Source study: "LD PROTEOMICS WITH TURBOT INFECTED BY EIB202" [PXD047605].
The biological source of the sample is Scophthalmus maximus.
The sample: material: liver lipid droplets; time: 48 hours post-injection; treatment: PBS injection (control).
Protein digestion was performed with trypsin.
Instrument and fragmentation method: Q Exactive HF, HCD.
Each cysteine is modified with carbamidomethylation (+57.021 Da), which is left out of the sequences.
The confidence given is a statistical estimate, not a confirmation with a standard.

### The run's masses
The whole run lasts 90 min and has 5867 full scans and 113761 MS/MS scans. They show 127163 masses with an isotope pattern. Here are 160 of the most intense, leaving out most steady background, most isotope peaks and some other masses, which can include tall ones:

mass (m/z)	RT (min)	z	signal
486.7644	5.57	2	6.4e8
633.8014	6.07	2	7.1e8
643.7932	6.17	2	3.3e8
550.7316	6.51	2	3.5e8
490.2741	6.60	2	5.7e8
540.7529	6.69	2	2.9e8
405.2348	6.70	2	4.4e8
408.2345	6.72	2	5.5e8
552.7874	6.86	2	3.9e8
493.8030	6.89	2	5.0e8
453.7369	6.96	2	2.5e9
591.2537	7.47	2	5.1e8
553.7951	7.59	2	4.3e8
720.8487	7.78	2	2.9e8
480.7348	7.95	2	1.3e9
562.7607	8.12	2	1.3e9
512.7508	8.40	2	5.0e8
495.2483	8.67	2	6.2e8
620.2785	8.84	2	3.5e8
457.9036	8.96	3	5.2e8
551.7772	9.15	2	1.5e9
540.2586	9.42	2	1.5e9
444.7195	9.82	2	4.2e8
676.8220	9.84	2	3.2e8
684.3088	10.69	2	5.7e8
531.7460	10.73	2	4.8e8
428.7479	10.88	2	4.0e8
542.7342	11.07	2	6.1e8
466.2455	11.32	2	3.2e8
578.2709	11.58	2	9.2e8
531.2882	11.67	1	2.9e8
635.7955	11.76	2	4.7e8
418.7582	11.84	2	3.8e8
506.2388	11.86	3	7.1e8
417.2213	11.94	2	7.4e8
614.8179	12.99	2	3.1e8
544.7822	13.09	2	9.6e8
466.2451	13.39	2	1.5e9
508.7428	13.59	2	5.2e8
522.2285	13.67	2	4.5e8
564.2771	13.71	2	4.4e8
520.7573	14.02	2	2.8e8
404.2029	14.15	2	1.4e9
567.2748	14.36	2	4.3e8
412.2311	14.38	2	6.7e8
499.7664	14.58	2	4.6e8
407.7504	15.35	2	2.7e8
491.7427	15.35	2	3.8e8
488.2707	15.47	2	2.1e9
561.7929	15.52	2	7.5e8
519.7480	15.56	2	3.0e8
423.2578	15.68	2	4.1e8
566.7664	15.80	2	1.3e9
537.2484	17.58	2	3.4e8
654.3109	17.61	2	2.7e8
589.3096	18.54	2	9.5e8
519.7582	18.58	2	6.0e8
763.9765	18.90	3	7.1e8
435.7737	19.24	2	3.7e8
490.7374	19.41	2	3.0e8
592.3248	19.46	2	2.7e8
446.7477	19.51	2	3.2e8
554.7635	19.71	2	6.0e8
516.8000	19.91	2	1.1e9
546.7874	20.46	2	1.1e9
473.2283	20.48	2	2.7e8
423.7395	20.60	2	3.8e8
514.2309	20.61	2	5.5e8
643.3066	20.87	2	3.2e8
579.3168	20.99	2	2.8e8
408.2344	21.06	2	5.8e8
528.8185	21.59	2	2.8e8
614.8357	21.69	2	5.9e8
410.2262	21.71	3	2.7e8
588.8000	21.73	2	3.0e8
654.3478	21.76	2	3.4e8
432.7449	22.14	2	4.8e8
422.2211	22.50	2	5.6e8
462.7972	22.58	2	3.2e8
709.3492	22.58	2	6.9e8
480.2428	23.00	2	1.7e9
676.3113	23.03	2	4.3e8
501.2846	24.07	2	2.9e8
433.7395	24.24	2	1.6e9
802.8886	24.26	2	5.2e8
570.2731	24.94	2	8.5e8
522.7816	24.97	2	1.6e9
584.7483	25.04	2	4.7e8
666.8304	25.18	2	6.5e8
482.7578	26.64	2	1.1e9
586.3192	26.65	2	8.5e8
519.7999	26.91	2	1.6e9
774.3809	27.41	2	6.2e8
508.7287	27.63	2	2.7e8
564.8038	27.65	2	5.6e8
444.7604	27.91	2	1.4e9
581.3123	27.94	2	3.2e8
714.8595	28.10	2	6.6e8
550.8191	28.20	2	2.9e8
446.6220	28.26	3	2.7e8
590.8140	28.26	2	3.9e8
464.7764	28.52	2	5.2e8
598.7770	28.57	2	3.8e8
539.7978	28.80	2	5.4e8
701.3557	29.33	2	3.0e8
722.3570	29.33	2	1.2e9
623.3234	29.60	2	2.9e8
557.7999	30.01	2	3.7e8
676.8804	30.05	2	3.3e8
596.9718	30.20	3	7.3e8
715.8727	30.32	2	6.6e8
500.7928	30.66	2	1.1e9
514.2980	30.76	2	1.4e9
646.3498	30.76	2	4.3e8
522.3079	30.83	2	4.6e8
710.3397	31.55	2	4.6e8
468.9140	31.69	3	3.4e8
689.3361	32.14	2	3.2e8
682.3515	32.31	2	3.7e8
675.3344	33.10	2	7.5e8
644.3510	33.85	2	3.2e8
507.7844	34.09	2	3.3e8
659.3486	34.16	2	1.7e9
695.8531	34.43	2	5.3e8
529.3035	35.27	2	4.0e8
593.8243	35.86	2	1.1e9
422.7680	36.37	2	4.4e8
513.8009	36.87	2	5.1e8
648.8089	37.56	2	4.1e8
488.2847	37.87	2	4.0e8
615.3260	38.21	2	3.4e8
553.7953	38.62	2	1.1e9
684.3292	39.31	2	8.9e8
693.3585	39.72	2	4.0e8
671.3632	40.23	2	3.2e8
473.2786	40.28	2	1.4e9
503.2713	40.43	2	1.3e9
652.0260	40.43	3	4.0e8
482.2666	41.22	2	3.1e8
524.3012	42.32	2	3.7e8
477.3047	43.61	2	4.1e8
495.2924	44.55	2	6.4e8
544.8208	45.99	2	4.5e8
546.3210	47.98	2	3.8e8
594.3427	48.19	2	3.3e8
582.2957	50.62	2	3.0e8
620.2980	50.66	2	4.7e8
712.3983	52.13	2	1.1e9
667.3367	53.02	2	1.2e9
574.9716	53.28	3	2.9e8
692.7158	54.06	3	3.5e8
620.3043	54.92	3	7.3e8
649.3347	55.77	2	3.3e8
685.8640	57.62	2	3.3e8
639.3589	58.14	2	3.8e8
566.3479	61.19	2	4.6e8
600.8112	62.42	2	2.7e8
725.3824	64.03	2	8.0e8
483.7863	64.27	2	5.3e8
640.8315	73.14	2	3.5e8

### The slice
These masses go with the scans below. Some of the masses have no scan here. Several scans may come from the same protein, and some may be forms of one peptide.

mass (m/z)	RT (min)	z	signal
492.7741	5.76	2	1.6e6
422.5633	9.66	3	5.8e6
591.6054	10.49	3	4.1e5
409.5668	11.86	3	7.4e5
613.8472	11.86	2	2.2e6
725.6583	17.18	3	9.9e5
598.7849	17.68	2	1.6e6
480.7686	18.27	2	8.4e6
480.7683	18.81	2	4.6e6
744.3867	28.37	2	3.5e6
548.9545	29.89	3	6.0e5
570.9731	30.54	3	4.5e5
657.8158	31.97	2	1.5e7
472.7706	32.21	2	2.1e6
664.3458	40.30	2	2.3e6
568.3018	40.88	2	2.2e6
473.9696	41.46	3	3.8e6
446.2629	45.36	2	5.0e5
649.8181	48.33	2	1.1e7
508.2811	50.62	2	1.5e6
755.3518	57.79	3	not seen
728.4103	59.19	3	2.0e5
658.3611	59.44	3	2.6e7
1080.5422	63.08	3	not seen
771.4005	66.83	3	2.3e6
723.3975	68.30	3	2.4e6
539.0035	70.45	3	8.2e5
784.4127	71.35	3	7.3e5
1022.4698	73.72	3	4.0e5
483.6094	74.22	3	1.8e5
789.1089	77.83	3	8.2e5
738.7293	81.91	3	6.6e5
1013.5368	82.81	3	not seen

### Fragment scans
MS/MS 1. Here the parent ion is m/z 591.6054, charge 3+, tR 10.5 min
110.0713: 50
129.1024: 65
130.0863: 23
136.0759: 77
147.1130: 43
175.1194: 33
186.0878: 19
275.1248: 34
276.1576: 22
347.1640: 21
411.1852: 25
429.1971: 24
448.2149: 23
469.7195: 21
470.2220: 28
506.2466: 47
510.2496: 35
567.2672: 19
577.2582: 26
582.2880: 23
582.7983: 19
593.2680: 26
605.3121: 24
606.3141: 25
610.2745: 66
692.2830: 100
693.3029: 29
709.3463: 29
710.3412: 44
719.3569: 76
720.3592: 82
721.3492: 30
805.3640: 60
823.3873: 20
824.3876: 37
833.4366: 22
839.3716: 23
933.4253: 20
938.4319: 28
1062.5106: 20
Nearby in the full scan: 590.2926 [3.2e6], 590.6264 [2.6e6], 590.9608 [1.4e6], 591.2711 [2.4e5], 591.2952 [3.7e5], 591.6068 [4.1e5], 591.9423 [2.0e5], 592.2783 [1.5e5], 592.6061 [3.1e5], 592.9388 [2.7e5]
Likeliest peptide: HCLVGSGQQIDSDAER picked at isotope +1 (99%)
From: Translation initiation factor eIF2B subunit gamma (eif2b3, A0A8D3BS40)
Peak labels: 175.1194 y1; 577.2582 y5; 692.2830 y6; 805.3640 y7; 933.4253 y8; 411.1852 b3; 510.2496 b4; 567.2672 b5; 839.3716 b8; 693.3029 b7-H2O; 347.1640 b7-H2O^2; 1062.5106 b10-H2O; 110.0713 H immonium

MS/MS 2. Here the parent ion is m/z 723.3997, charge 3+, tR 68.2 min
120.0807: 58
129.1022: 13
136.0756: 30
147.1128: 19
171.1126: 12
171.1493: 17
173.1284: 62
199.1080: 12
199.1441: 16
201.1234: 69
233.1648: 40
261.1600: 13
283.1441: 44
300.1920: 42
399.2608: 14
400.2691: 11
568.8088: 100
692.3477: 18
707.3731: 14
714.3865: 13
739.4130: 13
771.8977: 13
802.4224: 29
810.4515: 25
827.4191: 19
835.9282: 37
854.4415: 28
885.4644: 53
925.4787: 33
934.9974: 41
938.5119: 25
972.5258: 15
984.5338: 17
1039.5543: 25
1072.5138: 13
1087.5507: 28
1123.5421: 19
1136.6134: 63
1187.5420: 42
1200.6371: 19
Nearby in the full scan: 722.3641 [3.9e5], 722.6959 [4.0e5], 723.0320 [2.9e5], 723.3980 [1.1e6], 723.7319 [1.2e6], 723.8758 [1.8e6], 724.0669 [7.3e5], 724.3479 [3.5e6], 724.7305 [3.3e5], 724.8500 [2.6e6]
Likeliest peptide: SLVVVQDNLIDAVWTDRPK (99%)
From: Xaa-Pro aminopeptidase 1 (SMAX5B_007515, A0A2U9BQR3)
Peak labels: 147.1128 y1; 400.2691 y3; 802.4224 y6; 972.5258 y8; 1087.5507 y9; 1200.6371 y10; 714.3865 y12^2; 771.8977 y13^2; 835.9282 y14^2; 885.4644 y15^2; 934.9974 y16^2; 984.5338 y17^2; 201.1234 b2; 300.1920 b3; 399.2608 b4; 129.1022 y1-H2O; 827.4191 y14-NH3^2; 173.1284 a2; 171.1126 int. AV; 171.1493 int. VV-CO; 199.1441 int. VV

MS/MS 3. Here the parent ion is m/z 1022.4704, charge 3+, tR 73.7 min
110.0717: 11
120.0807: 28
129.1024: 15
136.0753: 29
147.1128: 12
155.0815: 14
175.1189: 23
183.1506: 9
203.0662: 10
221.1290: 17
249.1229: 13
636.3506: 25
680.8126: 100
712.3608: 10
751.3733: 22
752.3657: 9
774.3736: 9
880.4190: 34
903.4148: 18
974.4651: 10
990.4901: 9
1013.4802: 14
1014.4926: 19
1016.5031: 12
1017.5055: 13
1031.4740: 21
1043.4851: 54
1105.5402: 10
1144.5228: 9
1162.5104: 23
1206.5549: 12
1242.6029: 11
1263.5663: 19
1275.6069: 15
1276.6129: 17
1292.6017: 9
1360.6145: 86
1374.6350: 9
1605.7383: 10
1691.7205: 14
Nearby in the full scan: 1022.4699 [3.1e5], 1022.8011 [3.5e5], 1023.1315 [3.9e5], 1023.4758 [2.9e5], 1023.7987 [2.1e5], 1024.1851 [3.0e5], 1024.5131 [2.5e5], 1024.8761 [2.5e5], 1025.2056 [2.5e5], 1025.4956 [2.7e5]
Likeliest peptide: TFADEPLEAGMIVSDEPGYYEDGSFGIR (90%)
From: Xaa-Pro aminopeptidase 1 (SMAX5B_007515, A0A2U9BQR3)
Peak labels: 175.1189 y1; 636.3506 y6; 751.3733 y7; 880.4190 y8; 1043.4851 y9; 1206.5549 y10; 1263.5663 y11; 1360.6145 y12; 680.8126 y12^2; 1691.7205 y15; 249.1229 b2; 774.3736 b7; 903.4148 b8; 974.4651 b9; 1031.4740 b10; 1162.5104 b11; 1275.6069 b12; 221.1290 a2; 155.0815 int. PG; 203.0662 int. SD; 120.0807 F immonium; 136.0753 Y immonium; 1276.6129 b12 13C

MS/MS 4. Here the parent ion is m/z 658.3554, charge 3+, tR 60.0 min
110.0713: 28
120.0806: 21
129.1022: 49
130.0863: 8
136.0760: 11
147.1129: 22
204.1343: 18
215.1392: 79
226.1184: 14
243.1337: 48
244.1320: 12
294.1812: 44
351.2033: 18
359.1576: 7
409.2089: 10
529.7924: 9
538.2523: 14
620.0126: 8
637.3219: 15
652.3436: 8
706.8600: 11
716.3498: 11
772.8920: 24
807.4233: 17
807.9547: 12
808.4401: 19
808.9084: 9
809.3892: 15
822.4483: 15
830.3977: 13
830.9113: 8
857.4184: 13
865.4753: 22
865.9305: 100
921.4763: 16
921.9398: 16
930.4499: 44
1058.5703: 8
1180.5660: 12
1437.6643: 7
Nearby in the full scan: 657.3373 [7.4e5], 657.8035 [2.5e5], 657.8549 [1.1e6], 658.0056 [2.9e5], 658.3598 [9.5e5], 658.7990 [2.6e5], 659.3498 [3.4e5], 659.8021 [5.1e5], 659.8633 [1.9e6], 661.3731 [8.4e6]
Likeliest peptide: DKDTGLATLHVFNPIFGK (90%)
From: ER membrane protein complex subunit 1 (emc1, A0A8D3AIJ1)
Peak labels: 147.1129 y1; 204.1343 y2; 351.2033 y3; 822.4483 y7; 1058.5703 y9; 529.7924 y9^2; 807.9547 y15^2; 865.4753 y16^2; 620.0126 y17^3; 244.1320 b2; 359.1576 b3; 706.8600 b13^2; 129.1022 y1-H2O; 130.0863 y1-NH3; 226.1184 b2-H2O; 652.3436 precursor-H2O^3; 110.0713 H immonium; 120.0806 F immonium

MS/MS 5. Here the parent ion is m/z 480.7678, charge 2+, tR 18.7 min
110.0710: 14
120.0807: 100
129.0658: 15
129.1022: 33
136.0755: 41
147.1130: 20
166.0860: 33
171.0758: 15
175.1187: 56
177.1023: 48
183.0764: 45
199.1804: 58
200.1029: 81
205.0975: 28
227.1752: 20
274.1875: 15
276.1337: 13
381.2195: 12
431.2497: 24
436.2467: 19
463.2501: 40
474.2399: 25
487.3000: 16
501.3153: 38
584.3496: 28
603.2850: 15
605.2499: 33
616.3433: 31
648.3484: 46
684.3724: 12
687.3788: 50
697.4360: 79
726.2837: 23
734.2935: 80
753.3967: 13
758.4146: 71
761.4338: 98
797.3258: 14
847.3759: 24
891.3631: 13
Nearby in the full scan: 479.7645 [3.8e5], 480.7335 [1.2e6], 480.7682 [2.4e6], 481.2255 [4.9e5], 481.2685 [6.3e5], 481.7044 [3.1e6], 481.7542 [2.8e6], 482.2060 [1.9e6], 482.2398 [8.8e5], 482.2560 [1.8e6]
Likeliest peptide: AQLM(ox)NLVR (99%)
From: Mothers against decapentaplegic homolog (F2P81_013658, A0A6A4SU10)
Peak labels: 175.1187 y1; 274.1875 y2; 501.3153 y4; 648.3484 y5; 761.4338 y6; 381.2195 y6^2; 200.1029 b2; 584.3496 y5-CH4SO; 697.4360 y6-CH4SO; 183.0764 b2-NH3; 474.2399 int. M(ox)NLV
Further peaks fit a co-eluting peptide: GFAAEQLAR, 2+, precursor 481.76. Ions: 205.0975 b2; 276.1337 b3; 487.3000 y4; 616.3433 y5; 687.3788 y6; 758.4146 y7

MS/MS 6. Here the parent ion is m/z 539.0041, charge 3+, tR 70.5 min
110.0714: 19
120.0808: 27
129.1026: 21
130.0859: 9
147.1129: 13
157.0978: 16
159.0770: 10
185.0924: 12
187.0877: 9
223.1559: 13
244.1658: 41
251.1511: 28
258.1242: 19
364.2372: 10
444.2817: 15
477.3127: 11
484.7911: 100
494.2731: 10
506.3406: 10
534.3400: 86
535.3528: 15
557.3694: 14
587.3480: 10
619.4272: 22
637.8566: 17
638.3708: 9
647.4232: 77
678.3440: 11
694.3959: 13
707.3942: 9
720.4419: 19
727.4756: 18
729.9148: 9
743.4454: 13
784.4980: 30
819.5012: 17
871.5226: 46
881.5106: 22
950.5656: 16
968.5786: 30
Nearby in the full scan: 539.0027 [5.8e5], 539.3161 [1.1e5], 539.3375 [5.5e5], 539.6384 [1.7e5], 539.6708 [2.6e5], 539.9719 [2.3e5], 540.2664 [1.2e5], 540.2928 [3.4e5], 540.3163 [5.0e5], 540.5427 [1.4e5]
Likeliest peptide: HLLIGLPSGGILSLPK (99%)
From: ER membrane protein complex subunit 1 (emc1, A0A8D3AIJ1)
Peak labels: 147.1129 y1; 244.1658 y2; 444.2817 y4; 557.3694 y5; 727.4756 y7; 784.4980 y8; 871.5226 y9; 968.5786 y10; 484.7911 y10^2; 251.1511 b2; 364.2372 b3; 477.3127 b4; 534.3400 b5; 647.4232 b6; 129.1026 y1-H2O; 130.0859 y1-NH3; 950.5656 y10-H2O; 223.1559 a2; 619.4272 a6; 157.0978 int. PS-CO; 185.0924 int. PS; 110.0714 H immonium

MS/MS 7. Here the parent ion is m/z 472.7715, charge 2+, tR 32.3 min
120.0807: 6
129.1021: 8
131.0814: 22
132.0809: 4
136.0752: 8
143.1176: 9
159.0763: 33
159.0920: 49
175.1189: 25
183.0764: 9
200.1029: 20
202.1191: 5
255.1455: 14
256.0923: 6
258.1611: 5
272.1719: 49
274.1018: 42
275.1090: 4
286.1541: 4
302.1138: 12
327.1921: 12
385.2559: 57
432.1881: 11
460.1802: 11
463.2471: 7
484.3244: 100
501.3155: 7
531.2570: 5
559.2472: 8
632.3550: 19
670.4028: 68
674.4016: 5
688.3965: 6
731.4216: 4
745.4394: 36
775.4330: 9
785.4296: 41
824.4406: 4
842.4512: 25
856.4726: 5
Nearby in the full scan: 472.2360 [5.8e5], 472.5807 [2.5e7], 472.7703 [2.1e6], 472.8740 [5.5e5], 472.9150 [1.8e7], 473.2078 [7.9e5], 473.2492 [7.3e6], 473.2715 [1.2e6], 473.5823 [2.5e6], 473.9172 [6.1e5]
Against scan 5, the neutral mass is about 15.99 Da lighter. Recurring here: scan 5's b2, y1 and y4. Shifted by that mass: that scan's y5 to 632.3550, y6 to 745.4394.
Likeliest peptide: AQLMNLVR (98%)
From: Mothers against decapentaplegic homolog (F2P81_013658, A0A6A4SU10)
Peak labels: 175.1189 y1; 501.3155 y4; 632.3550 y5; 745.4394 y6; 200.1029 b2; 856.4726 y7-NH3; 183.0764 b2-NH3
Further peaks fit a co-eluting peptide: TGDWVIPR, 2+, precursor 472.25. Ions: 159.0763 b2; 272.1719 y2; 274.1018 b3; 385.2559 y3; 460.1802 b4; 484.3244 y4; 559.2472 b5; 670.4028 y5; 785.4296 y6; 842.4512 y7

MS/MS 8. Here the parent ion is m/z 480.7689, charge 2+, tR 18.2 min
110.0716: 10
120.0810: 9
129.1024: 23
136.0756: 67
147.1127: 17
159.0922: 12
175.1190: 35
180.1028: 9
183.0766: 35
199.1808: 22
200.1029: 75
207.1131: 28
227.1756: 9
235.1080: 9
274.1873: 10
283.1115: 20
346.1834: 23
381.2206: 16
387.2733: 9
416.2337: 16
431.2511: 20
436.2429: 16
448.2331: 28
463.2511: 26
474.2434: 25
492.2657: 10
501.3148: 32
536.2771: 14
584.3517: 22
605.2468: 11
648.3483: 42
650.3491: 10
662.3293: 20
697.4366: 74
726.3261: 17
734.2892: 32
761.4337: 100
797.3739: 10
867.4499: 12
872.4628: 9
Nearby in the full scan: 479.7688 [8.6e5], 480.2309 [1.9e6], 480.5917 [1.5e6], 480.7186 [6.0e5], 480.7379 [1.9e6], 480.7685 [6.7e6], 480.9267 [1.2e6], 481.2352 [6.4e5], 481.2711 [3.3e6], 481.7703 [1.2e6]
The same precursor as scan 5 and at about the same time. The peaks in common include scan 5's b2, y1, y2, y4, y5, y6 and y6^2.
Likeliest peptide: AQLM(ox)NLVR (99%)
From: Mothers against decapentaplegic homolog (F2P81_013658, A0A6A4SU10)
Peak labels: 175.1190 y1; 274.1873 y2; 387.2733 y3; 501.3148 y4; 648.3483 y5; 761.4337 y6; 381.2206 y6^2; 200.1029 b2; 584.3517 y5-CH4SO; 697.4366 y6-CH4SO; 872.4628 y7-NH3; 183.0766 b2-NH3

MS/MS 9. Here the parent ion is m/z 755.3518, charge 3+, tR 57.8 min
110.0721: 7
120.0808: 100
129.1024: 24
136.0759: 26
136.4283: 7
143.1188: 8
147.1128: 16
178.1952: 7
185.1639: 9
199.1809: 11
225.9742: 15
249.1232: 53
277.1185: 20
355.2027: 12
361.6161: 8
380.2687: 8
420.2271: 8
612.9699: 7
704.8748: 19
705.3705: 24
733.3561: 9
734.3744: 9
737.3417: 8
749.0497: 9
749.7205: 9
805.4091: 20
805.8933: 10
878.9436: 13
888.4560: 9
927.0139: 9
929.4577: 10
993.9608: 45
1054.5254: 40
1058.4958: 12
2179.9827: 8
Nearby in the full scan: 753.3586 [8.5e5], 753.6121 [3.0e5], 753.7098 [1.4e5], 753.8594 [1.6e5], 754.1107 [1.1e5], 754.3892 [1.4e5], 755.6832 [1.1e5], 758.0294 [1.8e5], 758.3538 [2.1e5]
Likeliest peptide: FEDDFSNPEKPFSFGVCIK picked at isotope +1 (90%)
From: Putative vacuolar protein sorting-associated protein 13D (SMAX5B_000547, A0A2U9BYE8)
Peak labels: 147.1128 y1; 420.2271 y3; 1054.5254 y9; 704.8748 y12^2; 805.4091 y14^2; 878.9436 y15^2; 993.9608 y17^2; 1058.4958 y18^2; 277.1185 b2; 129.1024 y1-H2O; 249.1232 a2; 120.0808 F immonium; 705.3705 y12^2 13C

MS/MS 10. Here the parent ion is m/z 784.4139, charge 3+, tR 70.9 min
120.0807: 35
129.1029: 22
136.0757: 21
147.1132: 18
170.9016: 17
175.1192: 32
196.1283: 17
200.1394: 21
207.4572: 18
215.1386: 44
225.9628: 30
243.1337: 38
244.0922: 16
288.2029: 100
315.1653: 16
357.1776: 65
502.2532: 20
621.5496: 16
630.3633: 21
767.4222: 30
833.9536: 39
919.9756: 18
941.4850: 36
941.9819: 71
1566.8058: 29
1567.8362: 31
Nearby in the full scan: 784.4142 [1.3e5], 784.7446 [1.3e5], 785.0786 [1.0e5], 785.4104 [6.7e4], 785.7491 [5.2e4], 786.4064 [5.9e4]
Likeliest peptide: IENLSEVPIQFWQHGVADIR (90%)
From: Putative vacuolar protein sorting-associated protein 13D (SMAX5B_000547, A0A2U9BYE8)
Peak labels: 175.1192 y1; 288.2029 y2; 630.3633 y6; 767.4222 y7; 1566.8058 y13; 941.4850 y16^2; 243.1337 b2; 357.1776 b3; 215.1386 a2; 244.0922 int. EN; 315.1653 int. NLS; 120.0807 F immonium; 941.9819 y16^2 13C

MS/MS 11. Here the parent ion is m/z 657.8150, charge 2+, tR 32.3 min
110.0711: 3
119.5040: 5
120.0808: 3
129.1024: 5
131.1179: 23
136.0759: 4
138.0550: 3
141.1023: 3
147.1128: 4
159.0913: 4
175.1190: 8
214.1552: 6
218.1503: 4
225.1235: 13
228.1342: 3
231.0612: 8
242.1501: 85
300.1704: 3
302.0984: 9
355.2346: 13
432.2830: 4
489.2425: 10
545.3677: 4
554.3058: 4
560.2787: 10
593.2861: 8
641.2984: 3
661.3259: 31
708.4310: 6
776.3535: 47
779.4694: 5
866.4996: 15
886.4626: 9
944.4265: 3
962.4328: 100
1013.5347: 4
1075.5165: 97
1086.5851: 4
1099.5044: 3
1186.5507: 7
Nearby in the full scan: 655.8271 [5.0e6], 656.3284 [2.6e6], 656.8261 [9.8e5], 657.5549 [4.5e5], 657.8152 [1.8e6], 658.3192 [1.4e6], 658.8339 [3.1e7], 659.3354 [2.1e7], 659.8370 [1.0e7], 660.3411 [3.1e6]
Likeliest peptide: DDAM(ox)SAYITLAK (90%)
From: Acyl-CoA binding domain containing 7 (ACBD7, A0A8D3BM50)
Peak labels: 147.1128 y1; 218.1503 y2; 432.2830 y4; 545.3677 y5; 708.4310 y6; 779.4694 y7; 866.4996 y8; 1013.5347 y9; 231.0612 b2; 302.0984 b3; 129.1024 y1-H2O; 136.0759 Y immonium

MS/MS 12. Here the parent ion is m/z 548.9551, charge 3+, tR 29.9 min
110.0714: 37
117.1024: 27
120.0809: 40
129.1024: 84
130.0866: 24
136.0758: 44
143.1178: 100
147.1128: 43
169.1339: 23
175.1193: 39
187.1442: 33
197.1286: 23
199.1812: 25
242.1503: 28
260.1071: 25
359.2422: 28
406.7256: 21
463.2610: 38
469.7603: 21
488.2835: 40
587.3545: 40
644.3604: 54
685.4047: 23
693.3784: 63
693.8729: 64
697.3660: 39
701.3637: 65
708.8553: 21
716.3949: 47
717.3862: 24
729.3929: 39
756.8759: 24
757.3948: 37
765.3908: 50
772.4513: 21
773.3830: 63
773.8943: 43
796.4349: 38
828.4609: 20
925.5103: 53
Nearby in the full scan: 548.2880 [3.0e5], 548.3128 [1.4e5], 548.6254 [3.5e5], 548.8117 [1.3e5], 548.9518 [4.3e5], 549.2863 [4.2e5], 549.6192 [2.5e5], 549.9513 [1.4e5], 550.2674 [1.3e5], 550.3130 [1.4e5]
Likeliest peptide: VCGWEQIKPVSVDK (85%); alternatively another sequence or form (15%)
From: Putative vacuolar protein sorting-associated protein 13D (SMAX5B_000547, A0A2U9BYE8)
Peak labels: 147.1128 y1; 644.3604 y6; 772.4513 y7; 693.3784 y12^2; 773.3830 y13^2; 260.1071 b2; 129.1024 y1-H2O; 130.0866 y1-NH3

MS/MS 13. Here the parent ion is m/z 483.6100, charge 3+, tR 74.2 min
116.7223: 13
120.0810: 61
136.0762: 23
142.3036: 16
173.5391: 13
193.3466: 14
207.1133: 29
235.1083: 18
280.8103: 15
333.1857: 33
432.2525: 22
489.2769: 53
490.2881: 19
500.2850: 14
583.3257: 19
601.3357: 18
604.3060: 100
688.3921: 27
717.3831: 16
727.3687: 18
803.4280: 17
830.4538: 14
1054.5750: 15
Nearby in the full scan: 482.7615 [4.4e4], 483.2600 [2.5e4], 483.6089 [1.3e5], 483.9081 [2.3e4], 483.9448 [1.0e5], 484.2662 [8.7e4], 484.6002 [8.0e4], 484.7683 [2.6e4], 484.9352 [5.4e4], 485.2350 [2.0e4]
Likeliest peptide: SFIGITLIDGVTGR (90%)
From: ER membrane protein complex subunit 1 (emc1, A0A8D3AIJ1)
Peak labels: 333.1857 y3; 432.2525 y4; 489.2769 y5; 604.3060 y6; 717.3831 y7; 235.1083 b2; 500.2850 b5-H2O; 601.3357 b6-H2O; 207.1133 a2; 120.0810 F immonium

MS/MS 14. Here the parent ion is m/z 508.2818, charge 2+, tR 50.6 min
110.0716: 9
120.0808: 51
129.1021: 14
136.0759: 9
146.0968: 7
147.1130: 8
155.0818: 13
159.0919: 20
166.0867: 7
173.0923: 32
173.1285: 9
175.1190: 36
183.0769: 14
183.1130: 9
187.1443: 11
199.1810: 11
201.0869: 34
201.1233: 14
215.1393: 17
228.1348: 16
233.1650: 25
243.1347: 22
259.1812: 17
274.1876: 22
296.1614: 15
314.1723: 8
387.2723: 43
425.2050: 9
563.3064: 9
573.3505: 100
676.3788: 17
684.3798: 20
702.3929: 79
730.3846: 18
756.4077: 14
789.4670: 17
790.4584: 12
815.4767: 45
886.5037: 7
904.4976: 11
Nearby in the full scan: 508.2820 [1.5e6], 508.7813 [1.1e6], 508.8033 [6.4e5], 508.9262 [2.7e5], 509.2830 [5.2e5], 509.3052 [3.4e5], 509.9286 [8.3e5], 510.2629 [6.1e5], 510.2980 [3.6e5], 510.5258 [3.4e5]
Likeliest peptide: EALEWLVR (99%)
From: Xaa-Pro aminopeptidase 1 (SMAX5B_007515, A0A2U9BQR3)
Peak labels: 175.1190 y1; 274.1876 y2; 387.2723 y3; 573.3505 y4; 702.3929 y5; 815.4767 y6; 201.0869 b2; 314.1723 b3; 684.3798 y5-H2O; 183.0769 b2-H2O; 296.1614 b3-H2O; 425.2050 b4-H2O; 173.0923 a2; 215.1393 int. LE-CO; 243.1347 int. LE; 159.0919 W immonium

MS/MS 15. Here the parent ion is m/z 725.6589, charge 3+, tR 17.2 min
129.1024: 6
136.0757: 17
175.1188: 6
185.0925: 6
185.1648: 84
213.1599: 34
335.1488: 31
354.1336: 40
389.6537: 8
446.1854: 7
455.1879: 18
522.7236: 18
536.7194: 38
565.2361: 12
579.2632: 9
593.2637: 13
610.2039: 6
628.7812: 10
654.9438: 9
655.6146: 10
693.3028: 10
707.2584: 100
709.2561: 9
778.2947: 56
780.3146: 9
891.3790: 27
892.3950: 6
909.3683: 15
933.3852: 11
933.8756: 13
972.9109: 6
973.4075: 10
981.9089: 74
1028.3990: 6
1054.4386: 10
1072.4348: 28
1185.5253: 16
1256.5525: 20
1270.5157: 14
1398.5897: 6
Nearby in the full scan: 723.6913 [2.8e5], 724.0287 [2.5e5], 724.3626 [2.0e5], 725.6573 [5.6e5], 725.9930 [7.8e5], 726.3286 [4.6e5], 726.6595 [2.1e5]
Likeliest peptide: IVPSGDAHQSEYIAPCDCR (99%)
From: Xaa-Pro aminopeptidase 1 (SMAX5B_007515, A0A2U9BQR3)
Peak labels: 175.1188 y1; 335.1488 y2; 610.2039 y4; 707.2584 y5; 354.1336 y5^2; 778.2947 y6; 389.6537 y6^2; 891.3790 y7; 446.1854 y7^2; 1054.4386 y8; 1270.5157 y10; 1398.5897 y11; 933.3852 y16^2; 981.9089 y17^2; 654.9438 y17^3; 213.1599 b2; 972.9109 y17-H2O^2; 973.4075 y17-NH3^2; 185.1648 a2; 185.0925 int. PS; 565.2361 int. PSGDAH; 136.0757 Y immonium

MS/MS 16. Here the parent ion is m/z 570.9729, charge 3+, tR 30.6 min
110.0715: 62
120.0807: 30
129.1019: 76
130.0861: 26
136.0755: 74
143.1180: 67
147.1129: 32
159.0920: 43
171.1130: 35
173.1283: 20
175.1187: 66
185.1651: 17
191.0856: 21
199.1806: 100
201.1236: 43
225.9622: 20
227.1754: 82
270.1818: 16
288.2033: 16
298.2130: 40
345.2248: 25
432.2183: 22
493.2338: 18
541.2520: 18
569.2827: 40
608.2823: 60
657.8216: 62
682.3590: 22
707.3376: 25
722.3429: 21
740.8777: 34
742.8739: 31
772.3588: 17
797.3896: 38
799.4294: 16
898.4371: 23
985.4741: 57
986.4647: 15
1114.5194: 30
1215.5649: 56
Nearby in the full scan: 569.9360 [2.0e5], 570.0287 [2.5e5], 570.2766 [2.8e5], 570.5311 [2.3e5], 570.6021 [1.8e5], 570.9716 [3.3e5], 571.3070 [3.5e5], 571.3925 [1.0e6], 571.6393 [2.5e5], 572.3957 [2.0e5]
Likeliest peptide: LLAVVTESTDLHQER (99%)
From: ER membrane protein complex subunit 1 (emc1, A0A8D3AIJ1)
Peak labels: 175.1187 y1; 432.2183 y3; 569.2827 y4; 682.3590 y5; 797.3896 y6; 898.4371 y7; 985.4741 y8; 493.2338 y8^2; 1114.5194 y9; 1215.5649 y10; 608.2823 y10^2; 657.8216 y11^2; 742.8739 y13^2; 227.1754 b2; 298.2130 b3; 199.1806 a2; 143.1180 int. AV-CO; 171.1130 int. AV; 173.1283 int. VT-CO; 201.1236 int. VT; 270.1818 int. AVV; 110.0715 H immonium

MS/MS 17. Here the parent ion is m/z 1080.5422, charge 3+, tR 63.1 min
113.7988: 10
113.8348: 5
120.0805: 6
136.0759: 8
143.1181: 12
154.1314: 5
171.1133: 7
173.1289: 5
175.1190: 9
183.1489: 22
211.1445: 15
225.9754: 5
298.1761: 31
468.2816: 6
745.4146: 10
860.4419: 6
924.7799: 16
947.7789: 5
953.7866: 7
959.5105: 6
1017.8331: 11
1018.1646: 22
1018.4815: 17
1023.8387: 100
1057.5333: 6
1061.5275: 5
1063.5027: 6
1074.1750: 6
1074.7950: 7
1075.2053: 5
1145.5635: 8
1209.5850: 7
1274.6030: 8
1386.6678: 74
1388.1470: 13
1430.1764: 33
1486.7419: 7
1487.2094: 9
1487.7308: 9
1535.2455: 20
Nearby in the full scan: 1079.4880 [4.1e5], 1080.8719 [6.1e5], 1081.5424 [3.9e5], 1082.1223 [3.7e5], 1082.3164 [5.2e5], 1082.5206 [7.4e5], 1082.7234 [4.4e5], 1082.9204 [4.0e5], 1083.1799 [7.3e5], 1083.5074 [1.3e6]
Likeliest peptide: AVPLSPQEESELERVEEEQTVDELQSLR (90%)
From: Putative vacuolar protein sorting-associated protein 13D (SMAX5B_000547, A0A2U9BYE8)
Peak labels: 175.1190 y1; 745.4146 y6; 860.4419 y7; 959.5105 y8; 1209.5850 y20^2; 1386.6678 y23^2; 1430.1764 y24^2; 1486.7419 y25^2; 1535.2455 y26^2; 1023.8387 y26^3; 171.1133 b2; 468.2816 b5; 143.1181 a2; 298.1761 int. PLS

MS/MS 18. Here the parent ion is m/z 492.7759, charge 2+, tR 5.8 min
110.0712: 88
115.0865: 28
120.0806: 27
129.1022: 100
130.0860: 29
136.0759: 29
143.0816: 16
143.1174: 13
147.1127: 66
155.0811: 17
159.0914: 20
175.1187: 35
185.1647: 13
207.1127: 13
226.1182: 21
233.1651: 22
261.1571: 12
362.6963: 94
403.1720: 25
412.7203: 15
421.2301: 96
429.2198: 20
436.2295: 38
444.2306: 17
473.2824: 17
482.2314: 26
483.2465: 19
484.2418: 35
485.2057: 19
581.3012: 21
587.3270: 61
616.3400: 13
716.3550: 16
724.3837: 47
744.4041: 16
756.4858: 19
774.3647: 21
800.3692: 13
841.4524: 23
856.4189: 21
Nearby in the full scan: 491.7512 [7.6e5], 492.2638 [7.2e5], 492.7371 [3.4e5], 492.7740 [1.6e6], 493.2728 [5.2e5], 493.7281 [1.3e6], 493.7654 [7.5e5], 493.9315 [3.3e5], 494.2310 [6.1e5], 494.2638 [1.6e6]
Likeliest peptide: IFHNAVQR (85%); alternatively another sequence or form (15%)
From: ER membrane protein complex subunit 1 (emc1, A0A8D3AIJ1)
Peak labels: 175.1187 y1; 473.2824 y4; 587.3270 y5; 724.3837 y6; 362.6963 y6^2; 436.2295 y7^2; 261.1571 b2; 233.1651 a2; 110.0712 H immonium; 120.0806 F immonium

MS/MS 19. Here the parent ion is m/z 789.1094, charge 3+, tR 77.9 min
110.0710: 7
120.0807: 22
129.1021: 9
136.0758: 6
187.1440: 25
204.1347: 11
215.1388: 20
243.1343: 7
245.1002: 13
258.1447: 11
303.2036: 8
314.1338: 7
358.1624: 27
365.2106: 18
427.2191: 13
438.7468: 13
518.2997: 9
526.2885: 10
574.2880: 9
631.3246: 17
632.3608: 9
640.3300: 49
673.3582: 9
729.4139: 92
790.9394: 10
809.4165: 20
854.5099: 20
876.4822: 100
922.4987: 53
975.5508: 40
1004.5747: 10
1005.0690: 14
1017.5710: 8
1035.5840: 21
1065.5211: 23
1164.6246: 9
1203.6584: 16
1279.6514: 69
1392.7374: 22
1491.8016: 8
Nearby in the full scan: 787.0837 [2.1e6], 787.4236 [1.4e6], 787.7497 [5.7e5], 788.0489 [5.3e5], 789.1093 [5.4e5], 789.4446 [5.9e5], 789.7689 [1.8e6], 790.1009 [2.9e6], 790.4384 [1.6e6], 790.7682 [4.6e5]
Likeliest peptide: PM(ox)LPVGNKPLVWYPLNLLER (75%); alternatively another sequence or form (25%)
From: Translation initiation factor eIF2B subunit gamma (eif2b3, A0A8D3BS40), if the peptide is right
Peak labels: 854.5099 y7; 1017.5710 y8; 1203.6584 y9; 1004.5747 y17^2; 245.1002 b2; 136.0758 Y immonium; 1005.0690 y17^2 13C

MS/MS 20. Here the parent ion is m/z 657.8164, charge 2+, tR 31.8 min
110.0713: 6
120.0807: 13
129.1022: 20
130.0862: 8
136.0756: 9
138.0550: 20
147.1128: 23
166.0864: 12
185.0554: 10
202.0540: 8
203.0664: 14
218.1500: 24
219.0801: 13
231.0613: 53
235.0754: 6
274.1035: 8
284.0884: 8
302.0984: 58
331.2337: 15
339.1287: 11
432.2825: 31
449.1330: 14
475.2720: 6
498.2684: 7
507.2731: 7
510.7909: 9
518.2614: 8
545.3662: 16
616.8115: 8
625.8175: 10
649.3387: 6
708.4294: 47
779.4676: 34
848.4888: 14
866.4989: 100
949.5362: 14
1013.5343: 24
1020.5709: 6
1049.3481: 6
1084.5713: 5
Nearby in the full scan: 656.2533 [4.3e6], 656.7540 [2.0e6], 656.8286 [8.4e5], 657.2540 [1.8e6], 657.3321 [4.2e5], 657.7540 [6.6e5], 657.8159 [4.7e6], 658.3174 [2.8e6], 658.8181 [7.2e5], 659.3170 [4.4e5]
The same precursor as scan 11 and at about the same time. Shared peaks include scan 11's y1, y2, y4, y5, y6, y7, y8 and y9.
Likeliest peptide: DDAM(ox)SAYITLAK (99%)
From: Acyl-CoA binding domain containing 7 (ACBD7, A0A8D3BM50)
Peak labels: 147.1128 y1; 218.1500 y2; 331.2337 y3; 432.2825 y4; 545.3662 y5; 708.4294 y6; 779.4676 y7; 866.4989 y8; 1013.5343 y9; 507.2731 y9^2; 1084.5713 y10; 231.0613 b2; 302.0984 b3; 449.1330 b4; 129.1022 y1-H2O; 130.0862 y1-NH3; 848.4888 y8-H2O; 949.5362 y9-CH4SO; 475.2720 y9-CH4SO^2; 498.2684 y9-H2O^2; 1020.5709 y10-CH4SO; 284.0884 b3-H2O; 203.0664 a2; 274.1035 a3; 625.8175 precursor-CH4SO^2; 219.0801 int. AM(ox); 235.0754 int. M(ox)S; 136.0756 Y immonium

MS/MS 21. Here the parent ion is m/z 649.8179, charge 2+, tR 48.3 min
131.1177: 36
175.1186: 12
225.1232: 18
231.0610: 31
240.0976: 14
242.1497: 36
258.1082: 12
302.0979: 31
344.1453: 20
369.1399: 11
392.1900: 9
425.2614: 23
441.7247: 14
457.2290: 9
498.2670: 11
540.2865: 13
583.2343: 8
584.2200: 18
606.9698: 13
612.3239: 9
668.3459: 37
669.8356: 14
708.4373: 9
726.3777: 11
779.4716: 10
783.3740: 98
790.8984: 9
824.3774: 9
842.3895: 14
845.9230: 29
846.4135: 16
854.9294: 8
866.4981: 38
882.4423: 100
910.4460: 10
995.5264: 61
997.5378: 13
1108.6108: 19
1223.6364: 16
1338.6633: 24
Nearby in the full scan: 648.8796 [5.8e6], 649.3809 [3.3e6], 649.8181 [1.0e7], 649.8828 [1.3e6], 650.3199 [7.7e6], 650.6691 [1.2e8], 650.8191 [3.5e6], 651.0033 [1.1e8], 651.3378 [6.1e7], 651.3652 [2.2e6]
Compared with scan 11, this peptide measures about 15.99 Da lighter. Shared peaks include scan 11's b2, b3, y7 and y8. Shifted by that mass: scan 11's y9 to 997.5378.
Likeliest peptide: DDAMSAYITLAK (90%)
From: Acyl-CoA binding domain containing 7 (ACBD7, A0A8D3BM50)
Peak labels: 779.4716 y7; 866.4981 y8; 997.5378 y9; 231.0610 b2; 302.0979 b3
Further peaks fit a co-eluting peptide: LQQELDDLLVDQDHLR, 3+, precursor 650.67. Ions: 175.1186 y1; 242.1497 b2; 425.2614 y3; 540.2865 y4; 668.3459 y5; 783.3740 y6; 842.3895 b7; 882.4423 y7; 995.5264 y8; 1108.6108 y9; 1223.6364 y10; 1338.6633 y11

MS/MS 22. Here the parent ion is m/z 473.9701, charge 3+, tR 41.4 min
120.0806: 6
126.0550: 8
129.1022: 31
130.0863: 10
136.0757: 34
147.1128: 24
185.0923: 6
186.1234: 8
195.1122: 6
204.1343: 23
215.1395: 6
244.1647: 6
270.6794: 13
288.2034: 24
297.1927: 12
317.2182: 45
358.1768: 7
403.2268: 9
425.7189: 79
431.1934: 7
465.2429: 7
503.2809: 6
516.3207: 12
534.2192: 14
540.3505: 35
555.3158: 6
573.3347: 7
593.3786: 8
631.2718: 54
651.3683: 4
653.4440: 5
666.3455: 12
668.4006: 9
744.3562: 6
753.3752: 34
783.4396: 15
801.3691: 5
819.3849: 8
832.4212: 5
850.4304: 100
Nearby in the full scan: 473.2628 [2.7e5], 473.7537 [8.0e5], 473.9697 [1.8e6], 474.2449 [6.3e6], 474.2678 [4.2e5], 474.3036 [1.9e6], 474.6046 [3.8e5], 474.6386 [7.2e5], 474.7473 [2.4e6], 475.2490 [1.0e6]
Likeliest peptide: LENVVLVIPAKPK (99%)
From: Xaa-Pro aminopeptidase 1 (SMAX5B_007515, A0A2U9BQR3)
Peak labels: 147.1128 y1; 244.1647 y2; 540.3505 y5; 270.6794 y5^2; 653.4440 y6; 555.3158 b5; 668.4006 b6; 129.1022 y1-H2O; 130.0863 y1-NH3; 651.3683 b6-NH3; 215.1395 a2

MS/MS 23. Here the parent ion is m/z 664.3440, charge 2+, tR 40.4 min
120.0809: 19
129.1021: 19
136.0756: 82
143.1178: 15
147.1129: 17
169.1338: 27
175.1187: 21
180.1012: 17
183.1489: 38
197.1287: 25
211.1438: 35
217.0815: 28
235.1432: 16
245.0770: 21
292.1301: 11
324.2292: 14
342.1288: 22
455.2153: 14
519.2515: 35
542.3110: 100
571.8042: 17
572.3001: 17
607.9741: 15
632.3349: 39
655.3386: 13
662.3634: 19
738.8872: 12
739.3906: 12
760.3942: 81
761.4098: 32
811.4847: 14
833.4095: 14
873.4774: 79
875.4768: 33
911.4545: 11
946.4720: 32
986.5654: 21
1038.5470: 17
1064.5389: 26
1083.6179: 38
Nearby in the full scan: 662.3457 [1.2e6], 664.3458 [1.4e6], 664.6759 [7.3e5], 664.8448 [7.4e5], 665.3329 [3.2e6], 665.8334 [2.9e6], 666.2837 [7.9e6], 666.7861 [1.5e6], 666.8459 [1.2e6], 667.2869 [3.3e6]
Likeliest peptide: DEPLLQLSQER (99%)
From: Translation initiation factor eIF2B subunit gamma (eif2b3, A0A8D3BS40)
Peak labels: 175.1187 y1; 519.2515 y4; 632.3349 y5; 760.3942 y6; 873.4774 y7; 986.5654 y8; 1083.6179 y9; 542.3110 y9^2; 245.0770 b2; 342.1288 b3; 455.2153 b4; 217.0815 a2; 655.3386 precursor-H2O^2; 183.1489 int. PL-CO; 211.1438 int. PL; 324.2292 int. PLL

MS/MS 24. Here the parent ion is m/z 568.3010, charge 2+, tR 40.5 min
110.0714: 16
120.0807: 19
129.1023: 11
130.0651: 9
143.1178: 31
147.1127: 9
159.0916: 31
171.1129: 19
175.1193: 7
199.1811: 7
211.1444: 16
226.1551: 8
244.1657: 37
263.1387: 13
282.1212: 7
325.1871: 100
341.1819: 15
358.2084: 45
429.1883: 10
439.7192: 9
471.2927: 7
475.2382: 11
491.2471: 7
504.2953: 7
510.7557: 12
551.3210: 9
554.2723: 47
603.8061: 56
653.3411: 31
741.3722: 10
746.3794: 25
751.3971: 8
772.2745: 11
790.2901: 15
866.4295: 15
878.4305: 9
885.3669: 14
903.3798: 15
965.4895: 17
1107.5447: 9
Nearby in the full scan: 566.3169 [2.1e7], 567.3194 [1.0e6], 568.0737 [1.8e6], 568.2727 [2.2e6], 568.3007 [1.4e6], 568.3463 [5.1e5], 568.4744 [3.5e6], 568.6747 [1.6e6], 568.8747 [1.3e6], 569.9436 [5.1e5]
Likeliest peptide: AVVDFLTENK (90%)
From: Translation initiation factor eIF2B subunit gamma (eif2b3, A0A8D3BS40)
Peak labels: 147.1127 y1; 491.2471 y4; 751.3971 y6; 866.4295 y7; 965.4895 y8; 171.1129 b2; 129.1023 y1-H2O; 143.1178 a2; 120.0807 F immonium

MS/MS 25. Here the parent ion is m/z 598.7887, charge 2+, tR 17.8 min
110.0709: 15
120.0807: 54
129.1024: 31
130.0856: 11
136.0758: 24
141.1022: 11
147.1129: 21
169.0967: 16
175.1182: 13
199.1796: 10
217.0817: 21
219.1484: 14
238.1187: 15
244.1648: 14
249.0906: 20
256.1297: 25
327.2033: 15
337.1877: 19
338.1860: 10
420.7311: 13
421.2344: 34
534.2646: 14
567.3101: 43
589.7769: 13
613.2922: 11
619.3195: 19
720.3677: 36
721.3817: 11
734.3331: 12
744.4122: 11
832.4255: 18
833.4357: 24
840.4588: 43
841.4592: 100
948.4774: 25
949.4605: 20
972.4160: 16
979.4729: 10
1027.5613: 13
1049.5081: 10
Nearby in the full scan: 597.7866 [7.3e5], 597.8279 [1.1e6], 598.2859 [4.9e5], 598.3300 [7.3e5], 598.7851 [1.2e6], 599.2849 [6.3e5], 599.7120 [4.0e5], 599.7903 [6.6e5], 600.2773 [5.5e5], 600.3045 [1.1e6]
Likeliest peptide: M(ox)TDLTFNNPK (90%)
From: Translation initiation factor eIF2B subunit gamma (eif2b3, A0A8D3BS40)
Peak labels: 147.1129 y1; 244.1648 y2; 619.3195 y5; 720.3677 y6; 948.4774 y8; 249.0906 b2; 129.1024 y1-H2O; 130.0856 y1-NH3; 589.7769 precursor-H2O^2; 120.0807 F immonium

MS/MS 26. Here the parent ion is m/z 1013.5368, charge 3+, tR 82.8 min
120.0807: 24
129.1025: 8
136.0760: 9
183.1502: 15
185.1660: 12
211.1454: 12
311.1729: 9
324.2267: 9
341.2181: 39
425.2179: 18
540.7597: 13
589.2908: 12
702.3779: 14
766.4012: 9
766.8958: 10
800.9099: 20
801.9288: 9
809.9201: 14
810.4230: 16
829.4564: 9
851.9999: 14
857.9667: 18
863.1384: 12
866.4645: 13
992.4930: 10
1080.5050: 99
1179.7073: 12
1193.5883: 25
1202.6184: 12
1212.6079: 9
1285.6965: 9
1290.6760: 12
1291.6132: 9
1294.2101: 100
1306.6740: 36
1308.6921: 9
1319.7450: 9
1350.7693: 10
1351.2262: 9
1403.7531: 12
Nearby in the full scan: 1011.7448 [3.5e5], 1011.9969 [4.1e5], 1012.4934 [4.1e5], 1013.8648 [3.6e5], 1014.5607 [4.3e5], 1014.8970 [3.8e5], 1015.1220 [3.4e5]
Likeliest peptide: SHVTPPTMTQPILQSIILPLMDQDYAK picked at isotope +1 (90%)
From: ER membrane protein complex subunit 1 (emc1, A0A8D3AIJ1)
Peak labels: 1193.5883 y10; 1306.6740 y11; 425.2179 b4; 1080.5050 b10; 540.7597 b10^2; 589.2908 b11^2; 1290.6760 b12; 1403.7531 b13; 702.3779 b13^2; 766.4012 b14^2; 809.9201 b15^2; 866.4645 b16^2; 129.1025 y1-H2O; 800.9099 b15-H2O^2; 857.9667 b16-NH3^2; 183.1502 int. PI-CO; 211.1454 int. PI; 136.0760 Y immonium; 766.8958 b14^2 13C; 810.4230 b15^2 13C

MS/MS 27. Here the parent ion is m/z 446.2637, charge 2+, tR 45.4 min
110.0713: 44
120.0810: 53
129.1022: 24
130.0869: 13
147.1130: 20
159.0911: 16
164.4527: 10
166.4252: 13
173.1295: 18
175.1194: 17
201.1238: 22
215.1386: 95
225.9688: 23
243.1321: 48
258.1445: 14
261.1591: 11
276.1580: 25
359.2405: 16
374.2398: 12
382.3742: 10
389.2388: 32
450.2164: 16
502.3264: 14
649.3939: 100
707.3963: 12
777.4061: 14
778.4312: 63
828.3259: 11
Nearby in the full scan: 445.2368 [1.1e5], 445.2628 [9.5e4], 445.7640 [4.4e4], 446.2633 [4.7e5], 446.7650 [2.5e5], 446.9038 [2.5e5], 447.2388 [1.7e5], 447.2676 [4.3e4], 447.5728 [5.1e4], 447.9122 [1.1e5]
Likeliest peptide: LEFLLEK (98%)
From: Putative vacuolar protein sorting-associated protein 13D (SMAX5B_000547, A0A2U9BYE8)
Peak labels: 147.1130 y1; 276.1580 y2; 389.2388 y3; 502.3264 y4; 649.3939 y5; 778.4312 y6; 243.1321 b2; 129.1022 y1-H2O; 130.0869 y1-NH3; 258.1445 y2-H2O; 215.1386 a2; 261.1591 int. FL; 120.0810 F immonium

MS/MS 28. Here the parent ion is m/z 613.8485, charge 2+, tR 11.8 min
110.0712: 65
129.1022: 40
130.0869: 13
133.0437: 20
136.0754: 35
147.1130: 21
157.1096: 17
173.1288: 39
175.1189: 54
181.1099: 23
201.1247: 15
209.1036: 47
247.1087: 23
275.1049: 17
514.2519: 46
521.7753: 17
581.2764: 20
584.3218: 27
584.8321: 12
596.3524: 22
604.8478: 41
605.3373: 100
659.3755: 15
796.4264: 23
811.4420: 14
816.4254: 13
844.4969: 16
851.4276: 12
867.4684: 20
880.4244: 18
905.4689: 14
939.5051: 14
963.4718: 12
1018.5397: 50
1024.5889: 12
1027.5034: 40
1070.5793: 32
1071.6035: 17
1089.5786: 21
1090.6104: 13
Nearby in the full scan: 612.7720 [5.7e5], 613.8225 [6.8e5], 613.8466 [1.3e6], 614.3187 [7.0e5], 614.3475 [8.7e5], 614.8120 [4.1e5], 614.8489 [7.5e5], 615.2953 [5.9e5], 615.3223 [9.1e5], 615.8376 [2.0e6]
Likeliest peptide: RPEIVSEQIR (99%)
From: ER membrane protein complex subunit 1 (emc1, A0A8D3AIJ1)
Peak labels: 175.1189 y1; 844.4969 y7; 1070.5793 y9; 811.4420 b7; 939.5051 b8; 157.1096 y1-H2O; 604.8478 precursor-H2O^2; 605.3373 precursor-NH3^2

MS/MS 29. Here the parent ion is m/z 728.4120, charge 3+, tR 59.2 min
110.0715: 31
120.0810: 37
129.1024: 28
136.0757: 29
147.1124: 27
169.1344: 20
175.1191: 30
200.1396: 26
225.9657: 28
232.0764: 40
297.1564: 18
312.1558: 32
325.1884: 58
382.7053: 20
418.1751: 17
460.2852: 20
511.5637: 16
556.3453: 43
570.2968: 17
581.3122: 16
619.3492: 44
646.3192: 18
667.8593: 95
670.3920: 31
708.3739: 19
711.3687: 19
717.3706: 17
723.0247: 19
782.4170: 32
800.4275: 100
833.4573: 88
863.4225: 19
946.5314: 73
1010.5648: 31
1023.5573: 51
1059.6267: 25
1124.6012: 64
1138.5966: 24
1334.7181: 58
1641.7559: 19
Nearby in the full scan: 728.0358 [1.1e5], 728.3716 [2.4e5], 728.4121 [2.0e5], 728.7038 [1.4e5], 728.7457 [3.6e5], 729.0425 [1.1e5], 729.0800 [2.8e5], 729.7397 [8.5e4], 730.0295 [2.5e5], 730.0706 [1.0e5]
Likeliest peptide: RLEVNTSPLNIIYNPQAIK (90%)
From: Putative vacuolar protein sorting-associated protein 13D (SMAX5B_000547, A0A2U9BYE8)
Peak labels: 147.1124 y1; 556.3453 y5; 670.3920 y6; 833.4573 y7; 946.5314 y8; 1059.6267 y9; 800.4275 b7; 1010.5648 b9; 1124.6012 b10; 619.3492 b11^2; 129.1024 y1-H2O; 782.4170 b7-H2O; 297.1564 int. PQA; 325.1884 int. PLN; 136.0757 Y immonium

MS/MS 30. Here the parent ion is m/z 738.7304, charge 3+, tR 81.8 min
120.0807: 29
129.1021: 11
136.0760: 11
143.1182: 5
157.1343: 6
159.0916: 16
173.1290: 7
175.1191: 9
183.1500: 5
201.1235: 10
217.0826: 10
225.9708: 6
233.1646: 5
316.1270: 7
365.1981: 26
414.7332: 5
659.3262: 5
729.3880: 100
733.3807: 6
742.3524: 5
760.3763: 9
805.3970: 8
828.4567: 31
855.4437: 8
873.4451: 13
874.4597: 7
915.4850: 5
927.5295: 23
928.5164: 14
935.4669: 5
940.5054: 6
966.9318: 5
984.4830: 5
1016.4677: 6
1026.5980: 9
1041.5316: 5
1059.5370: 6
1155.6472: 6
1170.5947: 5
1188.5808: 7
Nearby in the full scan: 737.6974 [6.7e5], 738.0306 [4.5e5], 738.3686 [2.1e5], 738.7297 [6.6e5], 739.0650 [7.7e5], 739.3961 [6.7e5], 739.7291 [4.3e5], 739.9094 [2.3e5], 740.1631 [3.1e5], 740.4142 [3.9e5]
Likeliest peptide: TDLSTELIWEVVVPTEVQR (99%)
From: ER membrane protein complex subunit 1 (emc1, A0A8D3AIJ1)
Peak labels: 175.1191 y1; 729.3880 y6; 365.1981 y6^2; 828.4567 y7; 414.7332 y7^2; 927.5295 y8; 1026.5980 y9; 1155.6472 y10; 217.0826 b2; 760.3763 b7; 1059.5370 b9; 1188.5808 b10; 855.4437 b8-H2O; 1041.5316 b9-H2O; 173.1290 int. LS-CO; 201.1235 int. LS; 316.1270 int. WE; 159.0916 W immonium

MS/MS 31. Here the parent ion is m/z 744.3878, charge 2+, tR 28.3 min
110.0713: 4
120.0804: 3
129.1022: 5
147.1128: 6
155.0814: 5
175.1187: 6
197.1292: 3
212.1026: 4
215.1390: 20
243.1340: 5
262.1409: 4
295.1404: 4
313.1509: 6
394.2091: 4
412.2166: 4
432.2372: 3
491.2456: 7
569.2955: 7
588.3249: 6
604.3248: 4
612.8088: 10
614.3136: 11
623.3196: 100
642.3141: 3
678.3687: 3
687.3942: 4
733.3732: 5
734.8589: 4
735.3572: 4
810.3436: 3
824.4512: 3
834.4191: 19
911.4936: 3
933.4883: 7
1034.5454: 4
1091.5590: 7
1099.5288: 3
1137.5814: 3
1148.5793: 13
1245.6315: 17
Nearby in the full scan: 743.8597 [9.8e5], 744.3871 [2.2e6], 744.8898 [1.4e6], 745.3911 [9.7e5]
Likeliest peptide: EIPGGTVTEISAADK (90%)
From: Xaa-Pro aminopeptidase 1 (SMAX5B_007515, A0A2U9BQR3)
Peak labels: 147.1128 y1; 262.1409 y2; 491.2456 y5; 604.3248 y6; 733.3732 y7; 834.4191 y8; 933.4883 y9; 1034.5454 y10; 1091.5590 y11; 1148.5793 y12; 1245.6315 y13; 623.3196 y13^2; 243.1340 b2; 129.1022 y1-H2O; 614.3136 y13-H2O^2; 1137.5814 b12-H2O; 215.1390 a2; 155.0814 int. PG; 212.1026 int. PGG; 313.1509 int. PGGT; 412.2166 int. PGGTV
Further peaks fit a co-eluting peptide: FDSPESHVGVAWR, 2+, precursor 743.86. Ions: 175.1187 y1; 432.2372 y3; 588.3249 y5; 687.3942 y6; 824.4512 y7

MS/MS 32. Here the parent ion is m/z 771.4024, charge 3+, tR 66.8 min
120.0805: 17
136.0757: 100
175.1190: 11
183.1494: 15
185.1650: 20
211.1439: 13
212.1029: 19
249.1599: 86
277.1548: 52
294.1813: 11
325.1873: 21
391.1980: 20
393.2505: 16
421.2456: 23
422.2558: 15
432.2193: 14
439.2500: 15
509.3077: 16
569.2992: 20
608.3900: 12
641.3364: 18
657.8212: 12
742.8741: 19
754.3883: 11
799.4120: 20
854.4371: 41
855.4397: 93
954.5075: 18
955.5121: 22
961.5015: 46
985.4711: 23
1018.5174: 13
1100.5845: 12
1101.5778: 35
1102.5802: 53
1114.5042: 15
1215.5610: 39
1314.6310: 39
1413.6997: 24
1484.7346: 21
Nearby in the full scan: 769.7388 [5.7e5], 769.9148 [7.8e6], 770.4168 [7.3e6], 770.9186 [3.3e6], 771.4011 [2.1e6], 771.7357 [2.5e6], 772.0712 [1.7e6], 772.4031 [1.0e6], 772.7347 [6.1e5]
Against scan 16, the neutral mass is about 601.29 Da heavier. Recurring here: scan 16's y1, y3, y8, y9, y10, y11^2 and y13^2.
Likeliest peptide: YLNPNLLAVVTESTDLHQER (99%)
From: ER membrane protein complex subunit 1 (emc1, A0A8D3AIJ1)
Peak labels: 175.1190 y1; 432.2193 y3; 985.4711 y8; 1114.5042 y9; 1215.5610 y10; 1314.6310 y11; 657.8212 y11^2; 1413.6997 y12; 1484.7346 y13; 742.8741 y13^2; 799.4120 y14^2; 961.5015 y17^2; 641.3364 y17^3; 1018.5174 y18^2; 277.1548 b2; 391.1980 b3; 249.1599 a2; 212.1029 int. NP; 325.1873 int. LNP; 509.3077 int. PNLLA; 136.0757 Y immonium

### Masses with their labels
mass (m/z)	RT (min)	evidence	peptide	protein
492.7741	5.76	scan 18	IFHNAVQR	emc1
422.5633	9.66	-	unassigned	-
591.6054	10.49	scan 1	HCLVGSGQQIDSDAER picked at isotope +1	eif2b3
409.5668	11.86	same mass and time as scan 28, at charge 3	RPEIVSEQIR	emc1
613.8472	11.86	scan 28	RPEIVSEQIR	emc1
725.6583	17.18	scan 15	IVPSGDAHQSEYIAPCDCR	Xaa-Pro aminopeptidase 1 (A0A2U9BQR3)
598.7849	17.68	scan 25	M(ox)TDLTFNNPK	eif2b3
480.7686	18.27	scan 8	AQLM(ox)NLVR	Mothers against decapentaplegic homolog (A0A6A4SU10)
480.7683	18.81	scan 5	AQLM(ox)NLVR	Mothers against decapentaplegic homolog (A0A6A4SU10)
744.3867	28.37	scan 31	EIPGGTVTEISAADK	Xaa-Pro aminopeptidase 1 (A0A2U9BQR3)
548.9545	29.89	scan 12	VCGWEQIKPVSVDK	Putative vacuolar protein sorting-associated protein 13D (A0A2U9BYE8)
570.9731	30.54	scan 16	LLAVVTESTDLHQER	emc1
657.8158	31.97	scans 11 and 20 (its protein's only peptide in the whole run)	DDAM(ox)SAYITLAK	ACBD7 (rests on one peptide)
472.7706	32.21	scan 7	AQLMNLVR	Mothers against decapentaplegic homolog (A0A6A4SU10)
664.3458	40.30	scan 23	DEPLLQLSQER	eif2b3
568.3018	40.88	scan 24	AVVDFLTENK	eif2b3
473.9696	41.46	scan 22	LENVVLVIPAKPK	Xaa-Pro aminopeptidase 1 (A0A2U9BQR3)
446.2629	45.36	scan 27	LEFLLEK	Putative vacuolar protein sorting-associated protein 13D (A0A2U9BYE8)
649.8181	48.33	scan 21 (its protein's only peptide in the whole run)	DDAMSAYITLAK	ACBD7 (rests on one peptide)
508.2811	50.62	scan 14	EALEWLVR	Xaa-Pro aminopeptidase 1 (A0A2U9BQR3)
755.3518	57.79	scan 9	FEDDFSNPEKPFSFGVCIK picked at isotope +1	Putative vacuolar protein sorting-associated protein 13D (A0A2U9BYE8)
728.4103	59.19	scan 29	RLEVNTSPLNIIYNPQAIK	Putative vacuolar protein sorting-associated protein 13D (A0A2U9BYE8)
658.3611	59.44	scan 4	DKDTGLATLHVFNPIFGK	emc1
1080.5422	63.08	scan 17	AVPLSPQEESELERVEEEQTVDELQSLR	Putative vacuolar protein sorting-associated protein 13D (A0A2U9BYE8)
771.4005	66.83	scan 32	YLNPNLLAVVTESTDLHQER	emc1
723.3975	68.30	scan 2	SLVVVQDNLIDAVWTDRPK	Xaa-Pro aminopeptidase 1 (A0A2U9BQR3)
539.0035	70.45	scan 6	HLLIGLPSGGILSLPK	emc1
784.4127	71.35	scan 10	IENLSEVPIQFWQHGVADIR	Putative vacuolar protein sorting-associated protein 13D (A0A2U9BYE8)
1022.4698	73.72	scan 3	TFADEPLEAGMIVSDEPGYYEDGSFGIR	Xaa-Pro aminopeptidase 1 (A0A2U9BQR3)
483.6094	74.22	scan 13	SFIGITLIDGVTGR	emc1
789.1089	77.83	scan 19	PM(ox)LPVGNKPLVWYPLNLLER (uncertain)	eif2b3, if the peptide is right
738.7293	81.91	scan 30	TDLSTELIWEVVVPTEVQR	emc1
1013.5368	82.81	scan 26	SHVTPPTMTQPILQSIILPLMDQDYAK picked at isotope +1	emc1

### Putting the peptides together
- Scans 1, 23, 24 and 25: 4 peptides of Translation initiation factor eIF2B subunit gamma (eif2b3, A0A8D3BS40). These scans cover residues 16-25, 213-222, 275-285 and 424-439 of its 466 residues. Scan 19 may belong here too.
- Scans 2, 3, 14, 15, 22 and 31: 6 peptides of Xaa-Pro aminopeptidase 1 (SMAX5B_007515, A0A2U9BQR3). These scans cover residues 749-767, 860-878, 1069-1083, 1226-1266 and 1325-1332 of its 1338 residues.
- Scans 4, 6, 13, 16, 18, 26, 28, 30 and 32: 9 peptides of ER membrane protein complex subunit 1 (emc1, A0A8D3AIJ1). These scans cover residues 568-585, 587-613, 663-681, 710-751, 835-850 and 857-866 of its 968 residues.
- Scans 9, 10, 12, 17, 27 and 29: 6 peptides of Putative vacuolar protein sorting-associated protein 13D (SMAX5B_000547, A0A2U9BYE8). These scans cover residues 159-177, 362-389, 496-502, 618-636, 2951-2964 and 3496-3515 of its 4354 residues.